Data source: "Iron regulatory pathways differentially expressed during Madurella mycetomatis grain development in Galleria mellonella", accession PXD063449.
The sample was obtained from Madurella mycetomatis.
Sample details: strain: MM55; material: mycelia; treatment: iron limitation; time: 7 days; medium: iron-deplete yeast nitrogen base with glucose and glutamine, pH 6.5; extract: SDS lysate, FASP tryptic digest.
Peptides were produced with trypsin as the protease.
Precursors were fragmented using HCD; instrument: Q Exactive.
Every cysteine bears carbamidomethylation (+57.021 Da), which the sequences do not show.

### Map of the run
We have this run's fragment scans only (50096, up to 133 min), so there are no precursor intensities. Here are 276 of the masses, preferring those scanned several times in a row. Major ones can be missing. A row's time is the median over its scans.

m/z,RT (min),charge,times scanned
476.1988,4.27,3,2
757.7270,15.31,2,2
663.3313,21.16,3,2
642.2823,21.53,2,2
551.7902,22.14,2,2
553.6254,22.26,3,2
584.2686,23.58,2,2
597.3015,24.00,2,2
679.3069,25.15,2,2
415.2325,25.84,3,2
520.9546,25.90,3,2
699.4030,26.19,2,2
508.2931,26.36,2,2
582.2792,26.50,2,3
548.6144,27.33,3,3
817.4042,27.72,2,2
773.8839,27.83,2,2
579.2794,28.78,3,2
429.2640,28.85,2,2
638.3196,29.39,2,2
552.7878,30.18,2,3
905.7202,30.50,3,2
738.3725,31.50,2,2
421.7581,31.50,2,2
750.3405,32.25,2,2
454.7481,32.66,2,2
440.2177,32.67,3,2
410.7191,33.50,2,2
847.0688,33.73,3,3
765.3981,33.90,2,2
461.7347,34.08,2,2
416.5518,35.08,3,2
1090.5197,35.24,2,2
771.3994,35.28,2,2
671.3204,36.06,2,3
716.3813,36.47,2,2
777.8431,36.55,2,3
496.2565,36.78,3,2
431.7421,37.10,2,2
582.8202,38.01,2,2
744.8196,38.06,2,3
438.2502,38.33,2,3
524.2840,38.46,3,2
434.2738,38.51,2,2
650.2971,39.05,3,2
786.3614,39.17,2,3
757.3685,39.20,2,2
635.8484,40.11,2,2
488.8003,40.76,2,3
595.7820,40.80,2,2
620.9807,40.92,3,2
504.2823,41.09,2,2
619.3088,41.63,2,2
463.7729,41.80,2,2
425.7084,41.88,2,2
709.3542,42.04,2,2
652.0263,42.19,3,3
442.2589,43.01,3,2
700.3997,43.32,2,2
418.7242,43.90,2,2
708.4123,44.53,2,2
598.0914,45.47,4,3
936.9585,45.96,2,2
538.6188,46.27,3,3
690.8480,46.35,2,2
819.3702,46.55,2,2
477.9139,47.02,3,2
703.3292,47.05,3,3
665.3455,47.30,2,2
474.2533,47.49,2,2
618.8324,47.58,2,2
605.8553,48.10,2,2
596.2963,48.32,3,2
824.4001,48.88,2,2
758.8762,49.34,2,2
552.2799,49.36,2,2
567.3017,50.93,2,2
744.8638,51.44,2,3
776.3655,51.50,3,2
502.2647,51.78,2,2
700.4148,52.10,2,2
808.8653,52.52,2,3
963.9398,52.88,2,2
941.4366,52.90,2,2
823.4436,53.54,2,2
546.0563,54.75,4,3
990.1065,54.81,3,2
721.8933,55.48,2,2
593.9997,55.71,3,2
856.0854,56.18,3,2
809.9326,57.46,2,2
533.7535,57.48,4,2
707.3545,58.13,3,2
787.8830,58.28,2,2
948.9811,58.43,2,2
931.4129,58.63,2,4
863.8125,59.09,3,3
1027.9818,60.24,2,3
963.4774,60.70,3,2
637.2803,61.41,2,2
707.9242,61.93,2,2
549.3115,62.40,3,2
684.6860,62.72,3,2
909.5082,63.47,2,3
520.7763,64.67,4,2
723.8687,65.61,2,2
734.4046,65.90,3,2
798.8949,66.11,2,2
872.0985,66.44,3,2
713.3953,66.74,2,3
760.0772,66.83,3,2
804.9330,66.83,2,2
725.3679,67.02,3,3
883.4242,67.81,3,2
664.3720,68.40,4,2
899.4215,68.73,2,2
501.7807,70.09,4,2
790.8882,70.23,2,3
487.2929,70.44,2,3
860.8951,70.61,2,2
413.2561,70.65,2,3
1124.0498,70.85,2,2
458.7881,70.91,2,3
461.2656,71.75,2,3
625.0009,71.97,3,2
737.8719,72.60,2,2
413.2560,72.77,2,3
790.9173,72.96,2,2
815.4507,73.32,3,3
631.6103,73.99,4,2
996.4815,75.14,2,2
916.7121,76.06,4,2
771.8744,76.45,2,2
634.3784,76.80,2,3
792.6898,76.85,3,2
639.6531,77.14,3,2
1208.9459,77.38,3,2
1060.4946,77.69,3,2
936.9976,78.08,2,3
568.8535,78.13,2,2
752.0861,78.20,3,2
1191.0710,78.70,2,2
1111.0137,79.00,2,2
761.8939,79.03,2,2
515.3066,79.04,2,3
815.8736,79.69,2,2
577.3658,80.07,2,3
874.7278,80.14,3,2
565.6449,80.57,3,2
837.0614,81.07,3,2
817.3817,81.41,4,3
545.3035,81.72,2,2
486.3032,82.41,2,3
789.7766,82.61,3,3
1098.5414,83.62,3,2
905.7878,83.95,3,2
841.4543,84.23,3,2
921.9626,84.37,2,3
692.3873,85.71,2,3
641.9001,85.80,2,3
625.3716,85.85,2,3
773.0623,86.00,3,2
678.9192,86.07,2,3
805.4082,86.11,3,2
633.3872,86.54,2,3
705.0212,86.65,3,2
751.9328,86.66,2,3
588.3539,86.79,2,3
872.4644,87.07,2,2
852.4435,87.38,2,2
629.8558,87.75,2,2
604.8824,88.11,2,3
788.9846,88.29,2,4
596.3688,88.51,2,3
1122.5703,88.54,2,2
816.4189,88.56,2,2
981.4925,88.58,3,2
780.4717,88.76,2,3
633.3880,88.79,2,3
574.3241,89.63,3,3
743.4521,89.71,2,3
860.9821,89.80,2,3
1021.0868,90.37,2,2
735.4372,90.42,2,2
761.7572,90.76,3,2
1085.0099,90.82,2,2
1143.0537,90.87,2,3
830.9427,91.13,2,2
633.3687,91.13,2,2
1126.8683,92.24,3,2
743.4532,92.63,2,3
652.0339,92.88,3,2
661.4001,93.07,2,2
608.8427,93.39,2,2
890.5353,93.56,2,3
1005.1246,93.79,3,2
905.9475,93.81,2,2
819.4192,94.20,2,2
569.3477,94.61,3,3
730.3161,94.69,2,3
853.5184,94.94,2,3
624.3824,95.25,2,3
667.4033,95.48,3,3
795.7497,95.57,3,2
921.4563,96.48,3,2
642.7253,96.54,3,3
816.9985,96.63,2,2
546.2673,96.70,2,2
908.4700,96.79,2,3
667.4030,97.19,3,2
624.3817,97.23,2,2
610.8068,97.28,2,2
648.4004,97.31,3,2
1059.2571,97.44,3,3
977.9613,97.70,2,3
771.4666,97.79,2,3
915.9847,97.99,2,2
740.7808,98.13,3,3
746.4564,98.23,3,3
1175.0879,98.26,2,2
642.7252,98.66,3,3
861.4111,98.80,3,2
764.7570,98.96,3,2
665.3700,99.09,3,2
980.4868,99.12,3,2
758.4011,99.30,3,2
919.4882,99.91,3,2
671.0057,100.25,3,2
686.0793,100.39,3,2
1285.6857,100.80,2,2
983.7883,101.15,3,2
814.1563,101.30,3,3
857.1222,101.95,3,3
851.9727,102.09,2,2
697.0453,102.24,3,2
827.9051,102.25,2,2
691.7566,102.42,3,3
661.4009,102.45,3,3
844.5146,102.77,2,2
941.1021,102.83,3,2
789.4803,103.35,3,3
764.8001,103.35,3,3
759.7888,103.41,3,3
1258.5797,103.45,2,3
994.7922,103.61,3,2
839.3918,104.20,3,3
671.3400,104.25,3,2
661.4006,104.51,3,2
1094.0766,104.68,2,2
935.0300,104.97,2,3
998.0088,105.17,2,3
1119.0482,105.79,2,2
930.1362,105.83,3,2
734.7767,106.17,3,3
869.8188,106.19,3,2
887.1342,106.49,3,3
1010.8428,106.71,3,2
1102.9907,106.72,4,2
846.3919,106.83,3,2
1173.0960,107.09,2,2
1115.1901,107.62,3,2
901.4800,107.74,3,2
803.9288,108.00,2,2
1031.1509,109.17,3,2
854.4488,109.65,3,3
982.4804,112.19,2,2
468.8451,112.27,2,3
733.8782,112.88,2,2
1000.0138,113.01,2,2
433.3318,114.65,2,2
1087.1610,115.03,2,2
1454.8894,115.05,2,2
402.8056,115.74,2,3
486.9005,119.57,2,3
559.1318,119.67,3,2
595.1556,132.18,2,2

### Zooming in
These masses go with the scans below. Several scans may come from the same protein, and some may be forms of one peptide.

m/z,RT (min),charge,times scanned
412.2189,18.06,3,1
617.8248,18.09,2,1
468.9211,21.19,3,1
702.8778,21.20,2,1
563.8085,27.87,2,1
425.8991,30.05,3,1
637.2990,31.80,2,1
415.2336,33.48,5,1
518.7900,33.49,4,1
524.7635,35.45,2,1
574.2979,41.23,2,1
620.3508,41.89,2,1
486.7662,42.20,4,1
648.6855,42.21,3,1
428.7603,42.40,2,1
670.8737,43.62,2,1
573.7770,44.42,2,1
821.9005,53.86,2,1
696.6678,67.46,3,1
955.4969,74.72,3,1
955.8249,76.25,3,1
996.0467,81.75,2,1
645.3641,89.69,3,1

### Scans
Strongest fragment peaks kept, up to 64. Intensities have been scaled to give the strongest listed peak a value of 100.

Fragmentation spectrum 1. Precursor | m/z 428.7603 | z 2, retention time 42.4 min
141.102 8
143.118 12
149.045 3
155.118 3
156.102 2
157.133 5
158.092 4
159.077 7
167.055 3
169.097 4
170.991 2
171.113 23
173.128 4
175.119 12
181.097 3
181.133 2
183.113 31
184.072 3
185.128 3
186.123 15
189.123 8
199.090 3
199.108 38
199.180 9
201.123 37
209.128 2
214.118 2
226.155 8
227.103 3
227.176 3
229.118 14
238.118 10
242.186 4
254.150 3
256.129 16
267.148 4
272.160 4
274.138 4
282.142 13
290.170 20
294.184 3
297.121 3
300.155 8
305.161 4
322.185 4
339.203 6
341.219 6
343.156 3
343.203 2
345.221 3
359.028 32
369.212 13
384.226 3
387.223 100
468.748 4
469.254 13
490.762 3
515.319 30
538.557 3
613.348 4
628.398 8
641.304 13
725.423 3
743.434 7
Labelled peaks:
y2: 189.123
y3: 290.170
y4: 387.223
y5: 515.319
y6: 628.398
y7: 743.434
b2: 229.118
b7: 725.423
y2-H2O: 171.113
y3-H2O: 272.160
y4-H2O: 369.212
a2: 201.123
int PTG-H2O: 238.118
int PTG: 256.129
int KPTG: 384.226
Best candidate: LDLKPTGL
ID confidence: near certain
Source protein: Protein wos2 (MMYC01_205710, A0A175W1I8)

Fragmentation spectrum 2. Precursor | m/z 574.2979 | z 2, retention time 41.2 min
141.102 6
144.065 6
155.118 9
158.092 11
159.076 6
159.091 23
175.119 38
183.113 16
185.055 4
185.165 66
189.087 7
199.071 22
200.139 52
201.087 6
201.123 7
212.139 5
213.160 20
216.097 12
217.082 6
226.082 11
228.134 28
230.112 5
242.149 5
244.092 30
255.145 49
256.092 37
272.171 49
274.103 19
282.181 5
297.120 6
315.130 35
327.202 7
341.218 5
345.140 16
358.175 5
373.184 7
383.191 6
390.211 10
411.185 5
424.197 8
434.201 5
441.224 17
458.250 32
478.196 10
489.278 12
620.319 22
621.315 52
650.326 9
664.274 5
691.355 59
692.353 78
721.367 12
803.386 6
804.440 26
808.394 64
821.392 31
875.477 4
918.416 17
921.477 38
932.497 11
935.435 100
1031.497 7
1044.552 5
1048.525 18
Labelled peaks:
y1: 175.119
y2: 272.171
y3: 458.250
y4: 621.315
y5: 692.353
y6: 821.392
y7: 935.435
y8: 1048.525
b2: 213.160
b3: 327.202
y1-NH3: 158.092
y2-NH3: 255.145
y3-NH3: 441.224
y6-H2O: 803.386
y7-NH3: 918.416
y8-NH3: 1031.497
a2: 185.165
int EA: 201.087
int NE-CO: 216.097
int NE-H2O: 226.082
int NE: 244.092
int NEA-H2O: 297.120
int NEA: 315.130
int NEAY: 478.196
Imm-W: 159.091
Best candidate: VLNEAYWPR
ID confidence: near certain
Source protein: Protein wos2 (MMYC01_205710, A0A175W1I8)
Likely interfering peptide: NLISAAQFER, charge 2, m/z 574.81; its peaks: b2 228.134, b3 341.218, y5 650.326, y6 721.367, y7 808.394, y8 921.477

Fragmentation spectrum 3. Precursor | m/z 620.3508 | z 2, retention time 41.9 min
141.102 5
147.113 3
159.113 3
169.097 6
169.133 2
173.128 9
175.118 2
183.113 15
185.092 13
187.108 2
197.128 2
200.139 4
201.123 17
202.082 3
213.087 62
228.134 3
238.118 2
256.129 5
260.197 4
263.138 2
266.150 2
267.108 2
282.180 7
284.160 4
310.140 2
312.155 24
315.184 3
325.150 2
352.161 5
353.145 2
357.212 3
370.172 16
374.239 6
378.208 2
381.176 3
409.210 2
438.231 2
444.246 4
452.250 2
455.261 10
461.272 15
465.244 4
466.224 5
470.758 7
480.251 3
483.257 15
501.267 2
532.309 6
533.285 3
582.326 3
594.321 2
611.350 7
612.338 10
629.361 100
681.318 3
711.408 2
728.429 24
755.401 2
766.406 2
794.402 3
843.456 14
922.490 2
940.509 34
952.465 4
Labelled peaks:
y1: 147.113
y2: 260.197
y3: 374.239
y4: 461.272
y5: 532.309
y6: 629.361
y6++: 315.184
y7: 728.429
y8: 843.456
y9: 940.509
y9++: 470.758
b2: 201.123
y3-NH3: 357.212
y4-NH3: 444.246
y6-NH3: 612.338
y7-NH3: 711.408
y9-H2O: 922.490
b2-H2O: 183.113
b3-H2O: 282.180
a2: 173.128
int PA-CO: 141.102
int SV-CO: 159.113
int PA: 169.097
int VP-CO: 169.133
int PD-CO: 185.092
int SV: 187.108
int VP: 197.128
int NL-CO: 200.139
int SN: 202.082
int PD: 213.087
int NL: 228.134
int PAS-H2O: 238.118
int PAS: 256.129
int SVP-H2O: 266.150
int SVP: 284.160
int VPD: 312.155
int PASN: 370.172
int PDVP: 409.210
int PASNL: 483.257
Best candidate: ISVPDVPASNLK
ID confidence: near certain
Source protein: Protein wos2 (MMYC01_205710, A0A175W1I8)

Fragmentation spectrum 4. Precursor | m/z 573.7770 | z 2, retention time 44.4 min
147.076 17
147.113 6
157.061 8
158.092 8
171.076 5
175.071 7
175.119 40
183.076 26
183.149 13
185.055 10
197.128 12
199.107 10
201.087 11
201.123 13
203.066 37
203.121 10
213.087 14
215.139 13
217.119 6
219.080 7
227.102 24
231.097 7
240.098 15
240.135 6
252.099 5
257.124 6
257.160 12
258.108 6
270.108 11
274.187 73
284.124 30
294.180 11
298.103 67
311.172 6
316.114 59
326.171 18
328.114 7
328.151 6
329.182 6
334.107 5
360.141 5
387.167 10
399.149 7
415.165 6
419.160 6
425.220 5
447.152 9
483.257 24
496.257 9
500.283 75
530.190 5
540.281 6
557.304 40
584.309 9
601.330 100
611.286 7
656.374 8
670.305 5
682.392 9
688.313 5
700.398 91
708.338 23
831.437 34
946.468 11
Labelled peaks:
y1: 175.119
y2: 274.187
y4: 500.283
y5: 601.330
y6: 700.398
y7: 831.437
y8: 946.468
b2: 201.087
b3: 316.114
b4: 447.152
y1-NH3: 158.092
y2-NH3: 257.160
y4-NH3: 483.257
y5-NH3: 584.309
y6-H2O: 682.392
b2-H2O: 183.076
b3-H2O: 298.103
a4: 419.160
int SD-CO: 175.071
int SD-H2O: 185.055
int TP: 199.107
int VT: 201.123
int SD: 203.066
int PE: 227.102
int PEV: 326.171
int TPE: 328.151
int SDM: 334.107
Best candidate: [+42.0106]-ASDMVTPEVR
ID confidence: near certain
Source protein: Protein wos2 (MMYC01_205710, A0A175W1I8)
Likely interfering peptide: EKTEEAPIDPDAMFK, charge 3, m/z 574.27; its peaks: y1 147.113, y2 294.180, y3 425.220, y4 496.257, y5 611.286, b6 688.313, y6 708.338

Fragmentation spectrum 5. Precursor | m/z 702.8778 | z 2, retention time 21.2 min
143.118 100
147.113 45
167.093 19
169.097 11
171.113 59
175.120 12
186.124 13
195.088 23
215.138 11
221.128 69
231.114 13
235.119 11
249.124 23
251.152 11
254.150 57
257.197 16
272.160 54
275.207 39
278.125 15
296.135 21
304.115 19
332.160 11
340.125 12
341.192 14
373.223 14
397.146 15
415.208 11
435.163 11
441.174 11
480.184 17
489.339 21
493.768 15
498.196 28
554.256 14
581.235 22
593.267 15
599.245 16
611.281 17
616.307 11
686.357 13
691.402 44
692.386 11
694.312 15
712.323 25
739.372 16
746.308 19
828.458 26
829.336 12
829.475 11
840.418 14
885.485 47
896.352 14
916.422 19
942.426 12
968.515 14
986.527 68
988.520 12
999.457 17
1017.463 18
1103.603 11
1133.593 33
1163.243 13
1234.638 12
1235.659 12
Labelled peaks:
y1: 147.113
y2: 275.207
y4: 489.339
y6: 691.402
y7: 828.458
y8: 885.485
y9: 986.527
y9++: 493.768
y10: 1133.593
y11: 1234.638
b2: 171.113
b3: 272.160
b9: 916.422
b10: 1017.463
y2-H2O: 257.197
y9-H2O: 968.515
b3-H2O: 254.150
b10-H2O: 999.457
a2: 143.118
int GH-CO: 167.093
int GH: 195.088
int LT: 215.138
int TF-CO: 221.128
int TF-H2O: 231.114
int TF: 249.124
int TGH-H2O: 278.125
int TGH: 296.135
int SDT: 304.115
int HSD: 340.125
int GHSD: 397.146
int HSDT: 441.174
Best candidate: GLTFTGHSDTLKK
ID confidence: near certain
Source protein: Protein wos2 (MMYC01_205710, A0A175W1I8)

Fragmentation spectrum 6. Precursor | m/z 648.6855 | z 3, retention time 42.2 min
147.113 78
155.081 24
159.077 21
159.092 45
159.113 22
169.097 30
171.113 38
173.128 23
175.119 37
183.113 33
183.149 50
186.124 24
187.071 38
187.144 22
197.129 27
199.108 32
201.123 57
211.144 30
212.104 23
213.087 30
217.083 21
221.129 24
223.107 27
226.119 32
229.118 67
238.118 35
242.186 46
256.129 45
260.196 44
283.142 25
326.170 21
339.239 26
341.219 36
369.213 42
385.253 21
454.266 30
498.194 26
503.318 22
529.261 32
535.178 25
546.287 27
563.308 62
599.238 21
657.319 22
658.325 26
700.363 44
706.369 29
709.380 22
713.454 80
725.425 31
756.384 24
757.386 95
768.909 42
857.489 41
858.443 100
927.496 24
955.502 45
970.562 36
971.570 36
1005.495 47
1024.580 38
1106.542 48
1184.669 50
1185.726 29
Labelled peaks:
y1: 147.113
y2: 260.196
y5: 563.308
y6: 700.363
y7: 757.386
y8: 858.443
y9: 1005.495
y10: 1106.542
b2: 229.118
b7: 725.425
y2-H2O: 242.186
y5-NH3: 546.287
a2: 201.123
int PTG-H2O: 238.118
int PTG: 256.129
int LKP: 339.239
int PTGL: 369.213
int DLKP: 454.266
Best candidate: LDLKPTGLTFTGHSDTLK
ID confidence: near certain
Source protein: Protein wos2 (MMYC01_205710, A0A175W1I8)
Likely interfering peptide: KAEEAQVSISALPLKDLK, charge 3, m/z 647.37; its peaks: y4 503.318, b5 529.261, b6 657.319, y6 713.454, b7 756.384

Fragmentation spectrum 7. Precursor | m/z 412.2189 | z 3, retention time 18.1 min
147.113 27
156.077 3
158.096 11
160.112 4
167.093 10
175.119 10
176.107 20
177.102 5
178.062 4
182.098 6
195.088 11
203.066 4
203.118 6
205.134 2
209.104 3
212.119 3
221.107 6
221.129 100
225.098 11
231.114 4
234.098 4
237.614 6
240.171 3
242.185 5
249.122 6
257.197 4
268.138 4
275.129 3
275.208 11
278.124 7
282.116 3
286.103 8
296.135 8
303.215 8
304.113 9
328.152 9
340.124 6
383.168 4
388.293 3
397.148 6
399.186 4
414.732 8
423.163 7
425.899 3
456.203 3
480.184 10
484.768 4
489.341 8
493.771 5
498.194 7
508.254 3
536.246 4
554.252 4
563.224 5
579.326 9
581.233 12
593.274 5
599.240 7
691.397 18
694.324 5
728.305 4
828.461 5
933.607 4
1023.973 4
Compared with scan 5, the neutral mass is about 170.11 Da lighter. Recurring here: scan 5's y1, y2, y4, y6, y7 and y9++.
Labelled peaks:
y1: 147.113
y2: 275.208
y3: 388.293
y4: 489.341
y6: 691.397
y7: 828.461
y7++: 414.732
y9++: 493.771
b2: 249.122
y2-H2O: 257.197
y9-H2O++: 484.768
b2-H2O: 231.114
b7-H2O: 728.305
a2: 221.129
int TGH-H2O: 278.124
int SDT-H2O: 286.103
int TGH: 296.135
int SDT: 304.113
int HSD: 340.124
int TGHS: 383.168
int GHSD: 397.148
Best candidate: TFTGHSDTLKK
ID confidence: near certain
Source protein: Protein wos2 (MMYC01_205710, A0A175W1I8)

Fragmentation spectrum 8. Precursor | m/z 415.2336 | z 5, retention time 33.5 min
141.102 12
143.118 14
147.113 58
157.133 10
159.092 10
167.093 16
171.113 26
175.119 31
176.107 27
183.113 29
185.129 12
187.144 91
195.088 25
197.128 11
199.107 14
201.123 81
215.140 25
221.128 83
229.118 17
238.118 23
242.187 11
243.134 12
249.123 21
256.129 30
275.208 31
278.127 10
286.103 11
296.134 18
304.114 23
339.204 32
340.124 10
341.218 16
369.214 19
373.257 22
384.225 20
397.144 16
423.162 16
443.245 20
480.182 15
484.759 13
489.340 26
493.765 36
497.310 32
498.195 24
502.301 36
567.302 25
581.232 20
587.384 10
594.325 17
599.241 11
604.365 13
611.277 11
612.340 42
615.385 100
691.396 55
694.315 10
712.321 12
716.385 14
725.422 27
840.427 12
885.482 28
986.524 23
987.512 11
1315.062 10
Against scan 6, the neutral mass is about 128.10 Da heavier. Shared peaks include scan 6's b2, b7 and y1. Shifted by that mass: scan 6's y5 to 691.396 (y6 here), y7 to 885.482 (y8 here), y8 to 986.524 (y9 here).
Labelled peaks:
y1: 147.113
y2: 275.208
y4: 489.340
y5: 604.365
y6: 691.396
y8: 885.482
y8++: 443.245
y9: 986.524
y9++: 493.765
y10++: 567.302
b2: 229.118
b7: 725.422
y9-H2O++: 484.759
a2: 201.123
int PTG-H2O: 238.118
int PTG: 256.129
int TGH-H2O: 278.127
int SDT-H2O: 286.103
int TGH: 296.134
int SDT: 304.114
int HSD: 340.124
int PTGL: 369.214
int KPTG: 384.225
int GHSD: 397.144
Best candidate: LDLKPTGLTFTGHSDTLKK
ID confidence: near certain
Source protein: Protein wos2 (MMYC01_205710, A0A175W1I8)

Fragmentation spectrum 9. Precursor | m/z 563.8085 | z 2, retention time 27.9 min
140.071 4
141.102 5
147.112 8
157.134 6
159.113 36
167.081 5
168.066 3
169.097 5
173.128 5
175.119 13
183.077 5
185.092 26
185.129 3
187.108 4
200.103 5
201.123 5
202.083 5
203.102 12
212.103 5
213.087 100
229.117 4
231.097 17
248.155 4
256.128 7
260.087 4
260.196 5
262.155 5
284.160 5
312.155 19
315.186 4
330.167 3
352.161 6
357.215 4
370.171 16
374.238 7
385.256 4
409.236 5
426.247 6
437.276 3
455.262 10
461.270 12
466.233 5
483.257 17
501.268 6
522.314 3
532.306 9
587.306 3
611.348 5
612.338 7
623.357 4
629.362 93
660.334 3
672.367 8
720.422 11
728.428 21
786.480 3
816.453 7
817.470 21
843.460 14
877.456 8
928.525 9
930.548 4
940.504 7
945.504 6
Relative to scan 3, the neutral mass is about 113.08 Da lighter. Recurring here: scan 3's y3, y4, y5, y6, y6++, y7, y8 and y9.
Labelled peaks:
y1: 147.112
y2: 260.196
y3: 374.238
y4: 461.270
y5: 532.306
y6: 629.362
y6++: 315.186
y7: 728.428
y8: 843.460
y9: 940.504
b2: 187.108
b3: 284.160
y3-NH3: 357.215
y6-H2O: 611.348
y6-NH3: 612.338
b2-H2O: 169.097
a2: 159.113
int PAS: 256.128
int VPD: 312.155
int PASN: 370.171
int PASNL: 483.257
Best candidate: SVPDVPASNLK
ID confidence: near certain
Source protein: Protein wos2 (MMYC01_205710, A0A175W1I8)

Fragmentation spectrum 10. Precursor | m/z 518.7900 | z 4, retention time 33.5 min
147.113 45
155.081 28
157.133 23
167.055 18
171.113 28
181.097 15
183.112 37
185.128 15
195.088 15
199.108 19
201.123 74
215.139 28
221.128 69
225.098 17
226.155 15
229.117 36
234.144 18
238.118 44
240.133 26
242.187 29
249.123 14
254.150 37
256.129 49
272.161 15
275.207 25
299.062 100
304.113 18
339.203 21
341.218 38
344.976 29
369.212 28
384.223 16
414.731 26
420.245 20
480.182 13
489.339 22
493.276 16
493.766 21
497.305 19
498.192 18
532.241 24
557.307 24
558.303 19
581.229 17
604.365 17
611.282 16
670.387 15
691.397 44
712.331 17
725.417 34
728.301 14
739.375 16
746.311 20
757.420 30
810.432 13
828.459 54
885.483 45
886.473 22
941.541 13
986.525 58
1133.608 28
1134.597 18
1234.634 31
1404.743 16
Same neutral mass as scan 8, at another charge and at about the same time. Shared peaks include scan 8's y1, y2, y4, y5, y6, y8, y9 and y9++.
Labelled peaks:
y1: 147.113
y2: 275.207
y4: 489.339
y5: 604.365
y6: 691.397
y7: 828.459
y7++: 414.731
y8: 885.483
y9: 986.525
y9++: 493.766
y11: 1234.634
y13: 1404.743
b2: 229.117
b7: 725.417
a2: 201.123
int PTG-H2O: 238.118
int TGL-H2O: 254.150
int PTG: 256.129
int TGL: 272.161
int SDT: 304.113
int PTGL: 369.212
int KPTG: 384.223
Best candidate: LDLKPTGLTFTGHSDTLKK
ID confidence: near certain
Source protein: Protein wos2 (MMYC01_205710, A0A175W1I8)
Likely interfering peptide: EKPGVYDNVELASLHSVSK, charge 4, m/z 518.77; its peaks: y2 234.144, y4 420.245, y5 557.307, y6 670.387, y7 757.420, y9 941.541

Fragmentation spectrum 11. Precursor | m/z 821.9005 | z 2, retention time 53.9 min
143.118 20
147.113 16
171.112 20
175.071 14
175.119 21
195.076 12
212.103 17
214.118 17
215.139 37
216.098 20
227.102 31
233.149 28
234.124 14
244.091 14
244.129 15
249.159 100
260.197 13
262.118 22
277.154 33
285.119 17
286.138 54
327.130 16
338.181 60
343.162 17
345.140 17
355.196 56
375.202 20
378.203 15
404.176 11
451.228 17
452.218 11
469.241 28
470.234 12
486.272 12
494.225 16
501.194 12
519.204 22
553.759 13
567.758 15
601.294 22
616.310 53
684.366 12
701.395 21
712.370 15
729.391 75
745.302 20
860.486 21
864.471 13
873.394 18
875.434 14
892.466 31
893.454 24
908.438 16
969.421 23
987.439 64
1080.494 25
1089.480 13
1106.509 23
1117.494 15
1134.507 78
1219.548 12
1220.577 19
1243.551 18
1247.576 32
Labelled peaks:
y2: 233.149
b2: 175.071
b4: 404.176
b5: 519.204
b7: 745.302
b8: 873.394
b9: 987.439
b9++: 494.225
b10: 1134.507
b10++: 567.758
y2-H2O: 215.139
y3-H2O: 378.203
b3-H2O: 285.119
b5-H2O: 501.194
b9-H2O: 969.421
a10: 1106.509
int QTD-H2O: 327.130
int QTD: 345.140
int PEK: 355.196
int NFI: 375.202
int PEKN: 469.241
int PEKNF: 616.310
int PEKNFI: 729.391
Best candidate: SSQTDPEKNFIYLT
ID confidence: near certain
Source protein: Protein wos2 (MMYC01_205710, A0A175W1I8)

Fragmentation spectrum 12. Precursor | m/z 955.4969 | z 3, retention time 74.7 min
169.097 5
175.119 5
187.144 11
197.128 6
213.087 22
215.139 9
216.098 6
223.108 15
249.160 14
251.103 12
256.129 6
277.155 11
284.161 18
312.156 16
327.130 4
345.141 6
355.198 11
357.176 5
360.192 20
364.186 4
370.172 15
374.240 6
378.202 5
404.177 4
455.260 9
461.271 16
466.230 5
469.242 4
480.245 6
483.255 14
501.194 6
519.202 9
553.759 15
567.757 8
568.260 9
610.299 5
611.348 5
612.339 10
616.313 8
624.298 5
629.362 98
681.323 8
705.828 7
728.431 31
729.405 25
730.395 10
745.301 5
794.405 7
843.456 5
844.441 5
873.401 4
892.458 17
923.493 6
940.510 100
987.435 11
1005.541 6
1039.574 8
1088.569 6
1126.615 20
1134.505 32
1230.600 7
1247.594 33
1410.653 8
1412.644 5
Labelled peaks:
y3: 374.240
y4: 461.271
y6: 629.362
y7: 728.431
y8: 843.456
y9: 940.510
y10: 1039.574
y11: 1126.615
b4: 404.177
b5: 519.202
b7: 745.301
b8: 873.401
b9: 987.435
b10: 1134.505
b10++: 567.757
b11: 1247.594
b11++: 624.298
b12: 1410.653
b12++: 705.828
y6-H2O: 611.348
y6-NH3: 612.339
y9-NH3: 923.493
b5-H2O: 501.194
int PA: 169.097
int LT-CO: 187.144
int VP: 197.128
int DP: 213.087
int LT: 215.139
int SQ: 216.098
int IY-CO: 249.160
int PAS: 256.129
int IY: 277.155
int SVP: 284.161
int VPD: 312.156
int QTD-H2O: 327.130
int QTD: 345.141
int PEK: 355.198
int YLT-H2O: 360.192
int PASN: 370.172
int YLT: 378.202
int PEKN: 469.242
int PDVPA: 480.245
int PASNL: 483.255
int PEKNF: 616.313
b10++ isotope: 568.260
Best candidate: SSQTDPEKNFIYLTISVPDVPASNLK with an M+1 precursor
ID confidence: near certain
Source protein: Protein wos2 (MMYC01_205710, A0A175W1I8)

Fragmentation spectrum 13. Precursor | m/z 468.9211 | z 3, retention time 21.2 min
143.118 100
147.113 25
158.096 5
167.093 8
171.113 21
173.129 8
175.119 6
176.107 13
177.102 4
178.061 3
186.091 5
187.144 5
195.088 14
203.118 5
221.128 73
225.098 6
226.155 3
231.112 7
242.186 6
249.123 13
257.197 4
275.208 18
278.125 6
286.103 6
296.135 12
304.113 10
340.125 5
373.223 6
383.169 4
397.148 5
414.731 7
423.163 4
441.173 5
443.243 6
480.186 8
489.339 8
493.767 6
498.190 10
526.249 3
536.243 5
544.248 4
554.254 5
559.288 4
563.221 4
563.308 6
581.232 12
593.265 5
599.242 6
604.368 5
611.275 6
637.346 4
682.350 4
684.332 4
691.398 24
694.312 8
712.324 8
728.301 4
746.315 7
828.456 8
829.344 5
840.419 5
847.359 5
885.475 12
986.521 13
The same neutral mass as scan 5, at another charge and at about the same time. Recurring here: scan 5's y1, y2, y4, y6, y7, y8, y9 and y9++.
Labelled peaks:
y1: 147.113
y2: 275.208
y4: 489.339
y5: 604.368
y6: 691.398
y7: 828.456
y7++: 414.731
y8: 885.475
y8++: 443.243
y9: 986.521
y9++: 493.767
b2: 171.113
y2-H2O: 257.197
b6-H2O: 559.288
a2: 143.118
int GH-CO: 167.093
int GH: 195.088
int TF-CO: 221.128
int HS: 225.098
int TF-H2O: 231.112
int LK: 242.186
int TF: 249.123
int TGH-H2O: 278.125
int SDT-H2O: 286.103
int TGH: 296.135
int SDT: 304.113
int HSD: 340.125
int TGHS: 383.169
int GHSD: 397.148
int HSDT: 441.173
Best candidate: GLTFTGHSDTLKK
ID confidence: near certain
Source protein: Protein wos2 (MMYC01_205710, A0A175W1I8)

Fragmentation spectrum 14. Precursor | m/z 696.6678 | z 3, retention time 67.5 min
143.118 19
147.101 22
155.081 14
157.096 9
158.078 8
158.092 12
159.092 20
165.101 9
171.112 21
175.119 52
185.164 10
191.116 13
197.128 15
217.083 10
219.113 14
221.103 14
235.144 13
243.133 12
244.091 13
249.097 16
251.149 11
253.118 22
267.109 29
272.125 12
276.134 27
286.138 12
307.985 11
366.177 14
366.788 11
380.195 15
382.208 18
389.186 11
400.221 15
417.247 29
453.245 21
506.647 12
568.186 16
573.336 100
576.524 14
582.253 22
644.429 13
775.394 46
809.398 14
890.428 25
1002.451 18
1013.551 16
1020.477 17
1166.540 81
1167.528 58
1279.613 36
Labelled peaks:
y1: 175.119
y3: 417.247
y5: 573.336
y7: 775.394
y8: 890.428
y10: 1166.540
y11: 1279.613
y1-NH3: 158.092
y3-NH3: 400.221
y9-NH3: 1002.451
int GVD: 272.125
int VEH: 366.177
int EHI: 380.195
Best candidate: AGVDTVEHIFEDSDGVLER
ID confidence: very likely
Source protein: Imidazolonepropionase (MMYC01_203955, A0A175W8E7)

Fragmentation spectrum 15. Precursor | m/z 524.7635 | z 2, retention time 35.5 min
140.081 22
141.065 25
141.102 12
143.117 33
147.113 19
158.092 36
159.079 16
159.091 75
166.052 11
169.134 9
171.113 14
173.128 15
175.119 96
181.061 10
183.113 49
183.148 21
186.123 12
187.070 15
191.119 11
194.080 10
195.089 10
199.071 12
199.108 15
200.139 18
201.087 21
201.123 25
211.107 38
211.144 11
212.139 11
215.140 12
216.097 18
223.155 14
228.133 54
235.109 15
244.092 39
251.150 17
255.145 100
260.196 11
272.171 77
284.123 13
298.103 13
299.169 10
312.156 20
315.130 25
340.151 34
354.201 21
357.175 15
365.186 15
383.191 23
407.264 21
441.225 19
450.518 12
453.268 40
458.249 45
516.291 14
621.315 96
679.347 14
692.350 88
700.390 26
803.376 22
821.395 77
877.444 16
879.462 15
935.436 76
Compared with scan 2, this peptide measures about 99.07 Da lighter. Shared peaks include that scan's y1, y2, y3, y4, y5, y6 and y7. Moved by the same mass: that scan's b3 to 228.133 (b2 here).
Labelled peaks:
y1: 175.119
y2: 272.171
y3: 458.249
y4: 621.315
y5: 692.350
y6: 821.395
y7: 935.436
b2: 228.133
b3: 357.175
y1-NH3: 158.092
y2-NH3: 255.145
y3-NH3: 441.225
y6-H2O: 803.376
b2-NH3: 211.107
b3-NH3: 340.151
a2: 200.139
int EA: 201.087
int NE-CO: 216.097
int AY: 235.109
int NE: 244.092
int NEA: 315.130
Imm-W: 159.091
Best candidate: LNEAYWPR
ID confidence: near certain
Source protein: Protein wos2 (MMYC01_205710, A0A175W1I8)

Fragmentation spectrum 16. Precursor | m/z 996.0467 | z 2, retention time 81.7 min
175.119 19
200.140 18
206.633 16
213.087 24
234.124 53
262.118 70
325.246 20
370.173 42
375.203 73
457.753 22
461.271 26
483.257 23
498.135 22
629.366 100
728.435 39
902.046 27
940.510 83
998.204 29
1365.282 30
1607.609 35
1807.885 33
Relative to scan 3, this peptide measures about 751.39 Da heavier. Recurring here: scan 3's y4, y6, y7 and y9.
Labelled peaks:
y4: 461.271
y6: 629.366
y7: 728.435
y9: 940.510
b2: 262.118
b3: 375.203
a2: 234.124
int PD: 213.087
int PASN: 370.173
int PASNL: 483.257
Best candidate: NFIYLTISVPDVPASNLK
ID confidence: very likely
Source protein: Protein wos2 (MMYC01_205710, A0A175W1I8)

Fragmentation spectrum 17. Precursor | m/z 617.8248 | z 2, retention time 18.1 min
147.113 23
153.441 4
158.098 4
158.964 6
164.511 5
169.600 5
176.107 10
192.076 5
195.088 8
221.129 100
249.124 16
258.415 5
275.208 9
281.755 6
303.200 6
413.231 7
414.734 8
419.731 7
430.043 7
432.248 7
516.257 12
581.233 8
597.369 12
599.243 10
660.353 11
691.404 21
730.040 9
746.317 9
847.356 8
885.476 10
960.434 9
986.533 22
The same neutral mass as scan 7, in a different charge state and at about the same time. Recurring here: that scan's b2, y1, y2, y6 and y7++.
Labelled peaks:
y1: 147.113
y2: 275.208
y6: 691.404
y7++: 414.734
y8: 885.476
y9: 986.533
b2: 249.124
b7: 746.317
b8: 847.356
b9: 960.434
a2: 221.129
int GH: 195.088
Best candidate: TFTGHSDTLKK
ID confidence: near certain
Source protein: Protein wos2 (MMYC01_205710, A0A175W1I8)

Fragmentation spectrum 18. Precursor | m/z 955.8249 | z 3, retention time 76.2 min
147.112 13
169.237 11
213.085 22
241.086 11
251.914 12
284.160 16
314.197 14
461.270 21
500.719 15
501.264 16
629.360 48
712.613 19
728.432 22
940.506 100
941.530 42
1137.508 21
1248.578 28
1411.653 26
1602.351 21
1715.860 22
Labelled peaks:
y1: 147.112
y4: 461.270
y6: 629.360
y7: 728.432
y9: 940.506
b11: 1248.578
int DP: 213.085
int SVP: 284.160
Best candidate: SSQTDPEKN[+0.9840]FIYLTISVPDVPASNLK with an M+1 precursor
ID confidence: likely
Other possibilities: SSQ[+0.9840]TDPEKNFIYLTISVPDVPASNLK with an M+1 precursor - long shot
Source protein: Protein wos2 (MMYC01_205710, A0A175W1I8)

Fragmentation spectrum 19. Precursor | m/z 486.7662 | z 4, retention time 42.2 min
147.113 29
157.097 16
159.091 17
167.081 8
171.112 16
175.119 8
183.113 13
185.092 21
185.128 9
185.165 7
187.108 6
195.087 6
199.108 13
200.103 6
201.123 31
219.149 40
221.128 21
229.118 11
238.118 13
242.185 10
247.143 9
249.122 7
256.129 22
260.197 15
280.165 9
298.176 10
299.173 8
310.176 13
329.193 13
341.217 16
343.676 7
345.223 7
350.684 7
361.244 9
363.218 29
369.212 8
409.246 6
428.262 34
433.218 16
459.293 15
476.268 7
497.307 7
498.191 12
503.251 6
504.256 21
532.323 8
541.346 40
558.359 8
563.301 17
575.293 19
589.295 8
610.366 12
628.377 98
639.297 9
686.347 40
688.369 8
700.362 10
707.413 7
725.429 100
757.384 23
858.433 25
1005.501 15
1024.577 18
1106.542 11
Same neutral mass as scan 6, in a different charge state and at about the same time. Recurring here: that scan's y1, y2, y5, y6, y7, y8, y9 and y10.
Labelled peaks:
y1: 147.113
y2: 260.197
y3: 361.244
y4: 476.268
y5: 563.301
y6: 700.362
y6++: 350.684
y7: 757.384
y8: 858.433
y9: 1005.501
y9++: 503.251
y10: 1106.542
b2: 229.118
y2-H2O: 242.185
b7-H2O: 707.413
a2: 201.123
int PTG-H2O: 238.118
int PTG: 256.129
int PTGL: 369.212
Best candidate: LDLKPTGLTFTGHSDTLK
ID confidence: near certain
Source protein: Protein wos2 (MMYC01_205710, A0A175W1I8)

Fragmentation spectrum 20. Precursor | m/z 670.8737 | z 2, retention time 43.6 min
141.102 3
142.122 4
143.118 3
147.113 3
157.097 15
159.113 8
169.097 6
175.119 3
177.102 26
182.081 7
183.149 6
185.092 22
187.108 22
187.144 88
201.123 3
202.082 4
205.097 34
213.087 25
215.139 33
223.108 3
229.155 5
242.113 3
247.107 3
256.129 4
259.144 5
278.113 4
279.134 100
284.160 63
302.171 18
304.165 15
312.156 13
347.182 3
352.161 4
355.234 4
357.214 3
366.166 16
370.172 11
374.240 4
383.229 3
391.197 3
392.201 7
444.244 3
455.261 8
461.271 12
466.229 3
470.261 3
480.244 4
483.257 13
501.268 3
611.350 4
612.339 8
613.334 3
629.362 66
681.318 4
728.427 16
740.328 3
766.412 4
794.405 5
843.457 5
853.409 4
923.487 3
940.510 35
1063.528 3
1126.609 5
Relative to scan 3, this peptide measures about 101.05 Da heavier. Shared peaks include scan 3's y1, y3, y4, y6, y7, y8 and y9. Shifted by that mass: that scan's b2 to 302.171 (b3 here).
Labelled peaks:
y1: 147.113
y3: 374.240
y4: 461.271
y6: 629.362
y7: 728.427
y8: 843.457
y9: 940.510
y11: 1126.609
b2: 215.139
b3: 302.171
y3-NH3: 357.214
y4-NH3: 444.244
y6-H2O: 611.350
y6-NH3: 612.339
y9-NH3: 923.487
b3-H2O: 284.160
b4-H2O: 383.229
a2: 187.144
int PA-CO: 141.102
int SV-CO: 159.113
int PA: 169.097
int PD-CO: 185.092
int SV: 187.108
int IS: 201.123
int SN: 202.082
int PD: 213.087
int PAS: 256.129
int VPD: 312.156
int PASN: 370.172
int PDVPA: 480.244
int PASNL: 483.257
Best candidate: TISVPDVPASNLK
ID confidence: near certain
Source protein: Protein wos2 (MMYC01_205710, A0A175W1I8)

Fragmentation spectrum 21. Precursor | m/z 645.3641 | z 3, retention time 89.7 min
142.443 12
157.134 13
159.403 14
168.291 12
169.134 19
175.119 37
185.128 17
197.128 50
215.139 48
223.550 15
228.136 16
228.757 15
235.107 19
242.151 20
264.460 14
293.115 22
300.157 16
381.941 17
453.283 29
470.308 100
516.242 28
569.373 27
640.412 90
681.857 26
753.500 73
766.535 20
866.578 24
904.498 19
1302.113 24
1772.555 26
Labelled peaks: -
Best candidate: no peptide assigned

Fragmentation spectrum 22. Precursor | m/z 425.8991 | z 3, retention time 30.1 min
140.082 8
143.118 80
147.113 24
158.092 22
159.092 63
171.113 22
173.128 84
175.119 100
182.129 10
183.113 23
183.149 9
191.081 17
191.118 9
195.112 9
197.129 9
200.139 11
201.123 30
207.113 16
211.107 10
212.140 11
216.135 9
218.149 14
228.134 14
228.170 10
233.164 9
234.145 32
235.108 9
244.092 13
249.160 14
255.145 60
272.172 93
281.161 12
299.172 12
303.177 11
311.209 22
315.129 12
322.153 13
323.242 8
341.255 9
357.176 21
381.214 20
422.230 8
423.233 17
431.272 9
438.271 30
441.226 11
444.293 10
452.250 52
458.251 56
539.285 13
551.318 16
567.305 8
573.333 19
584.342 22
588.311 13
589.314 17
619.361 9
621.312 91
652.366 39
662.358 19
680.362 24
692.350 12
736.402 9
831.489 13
Against scan 2, this peptide measures about 128.09 Da heavier. Shared peaks include that scan's y1, y2, y3, y4 and y5. Shifted by that mass: scan 2's b2 to 341.255 (b3 here).
Labelled peaks:
y1: 175.119
y2: 272.172
y3: 458.251
y4: 621.312
y5: 692.350
b2: 228.170
b3: 341.255
b5: 584.342
y1-NH3: 158.092
y2-NH3: 255.145
y3-NH3: 441.226
b3-H2O: 323.242
b4-NH3: 438.271
int NEA: 315.129
int LNE: 357.176
Imm-W: 159.092
Best candidate: KVLNEAYWPR
ID confidence: near certain
Source protein: Protein wos2 (MMYC01_205710, A0A175W1I8)

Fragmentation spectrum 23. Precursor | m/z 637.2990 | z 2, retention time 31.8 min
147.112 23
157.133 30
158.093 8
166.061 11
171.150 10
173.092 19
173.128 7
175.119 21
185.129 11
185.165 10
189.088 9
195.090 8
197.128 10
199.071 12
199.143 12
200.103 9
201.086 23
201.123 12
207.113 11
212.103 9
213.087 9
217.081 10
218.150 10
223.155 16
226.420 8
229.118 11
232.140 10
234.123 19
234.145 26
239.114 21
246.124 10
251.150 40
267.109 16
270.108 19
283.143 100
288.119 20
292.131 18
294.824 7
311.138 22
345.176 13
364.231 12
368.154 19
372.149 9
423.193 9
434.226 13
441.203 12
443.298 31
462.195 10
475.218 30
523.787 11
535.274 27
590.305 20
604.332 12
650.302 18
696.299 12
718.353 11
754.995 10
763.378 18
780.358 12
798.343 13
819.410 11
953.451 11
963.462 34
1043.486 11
Labelled peaks:
y1: 147.112
y2: 234.145
y4: 434.226
y5: 535.274
y6: 650.302
y7: 763.378
y9: 963.462
b2: 311.138
y3-H2O: 345.176
a2: 283.143
int DTA-H2O: 270.108
int DTA: 288.119
Best candidate: FYAEIDTAESK
ID confidence: near certain
Source protein: Protein wos2 (MMYC01_205710, A0A175W1I8)

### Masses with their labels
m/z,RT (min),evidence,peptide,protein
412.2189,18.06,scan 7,TFTGHSDTLKK,Protein wos2 (A0A175W1I8)
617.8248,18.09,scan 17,TFTGHSDTLKK,Protein wos2 (A0A175W1I8)
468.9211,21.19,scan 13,GLTFTGHSDTLKK,Protein wos2 (A0A175W1I8)
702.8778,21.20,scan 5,GLTFTGHSDTLKK,Protein wos2 (A0A175W1I8)
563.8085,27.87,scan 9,SVPDVPASNLK,Protein wos2 (A0A175W1I8)
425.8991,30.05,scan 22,KVLNEAYWPR,Protein wos2 (A0A175W1I8)
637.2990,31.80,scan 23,FYAEIDTAESK,Protein wos2 (A0A175W1I8)
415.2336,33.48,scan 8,LDLKPTGLTFTGHSDTLKK,Protein wos2 (A0A175W1I8)
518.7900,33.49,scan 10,LDLKPTGLTFTGHSDTLKK,Protein wos2 (A0A175W1I8)
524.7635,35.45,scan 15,LNEAYWPR,Protein wos2 (A0A175W1I8)
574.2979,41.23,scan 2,VLNEAYWPR,Protein wos2 (A0A175W1I8)
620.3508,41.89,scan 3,ISVPDVPASNLK,Protein wos2 (A0A175W1I8)
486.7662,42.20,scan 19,LDLKPTGLTFTGHSDTLK,Protein wos2 (A0A175W1I8)
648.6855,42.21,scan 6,LDLKPTGLTFTGHSDTLK,Protein wos2 (A0A175W1I8)
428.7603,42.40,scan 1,LDLKPTGL,Protein wos2 (A0A175W1I8)
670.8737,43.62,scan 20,TISVPDVPASNLK,Protein wos2 (A0A175W1I8)
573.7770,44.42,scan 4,[+42.0106]-ASDMVTPEVR,Protein wos2 (A0A175W1I8)
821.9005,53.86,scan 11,SSQTDPEKNFIYLT,Protein wos2 (A0A175W1I8)
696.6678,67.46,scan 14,AGVDTVEHIFEDSDGVLER,Imidazolonepropionase (A0A175W8E7)
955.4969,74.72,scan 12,SSQTDPEKNFIYLTISVPDVPASNLK with an M+1 precursor,Protein wos2 (A0A175W1I8)
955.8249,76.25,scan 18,SSQTDPEKN[+0.9840]FIYLTISVPDVPASNLK with an M+1 precursor (uncertain),Protein wos2 (A0A175W1I8)
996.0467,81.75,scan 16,NFIYLTISVPDVPASNLK,Protein wos2 (A0A175W1I8)
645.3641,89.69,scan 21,unlabelled,-

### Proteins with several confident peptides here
- Scans 1, 2, 3, 4, 5, 6, 7, 8, 9, 10, 11, 12, 13, 15, 16, 17, 18, 19, 20, 22 and 23: 16 peptides of Protein wos2 (MMYC01_205710, A0A175W1I8). These scans cover residues 2-11, 16-60, 68-78 and 93-102 of its 206 residues.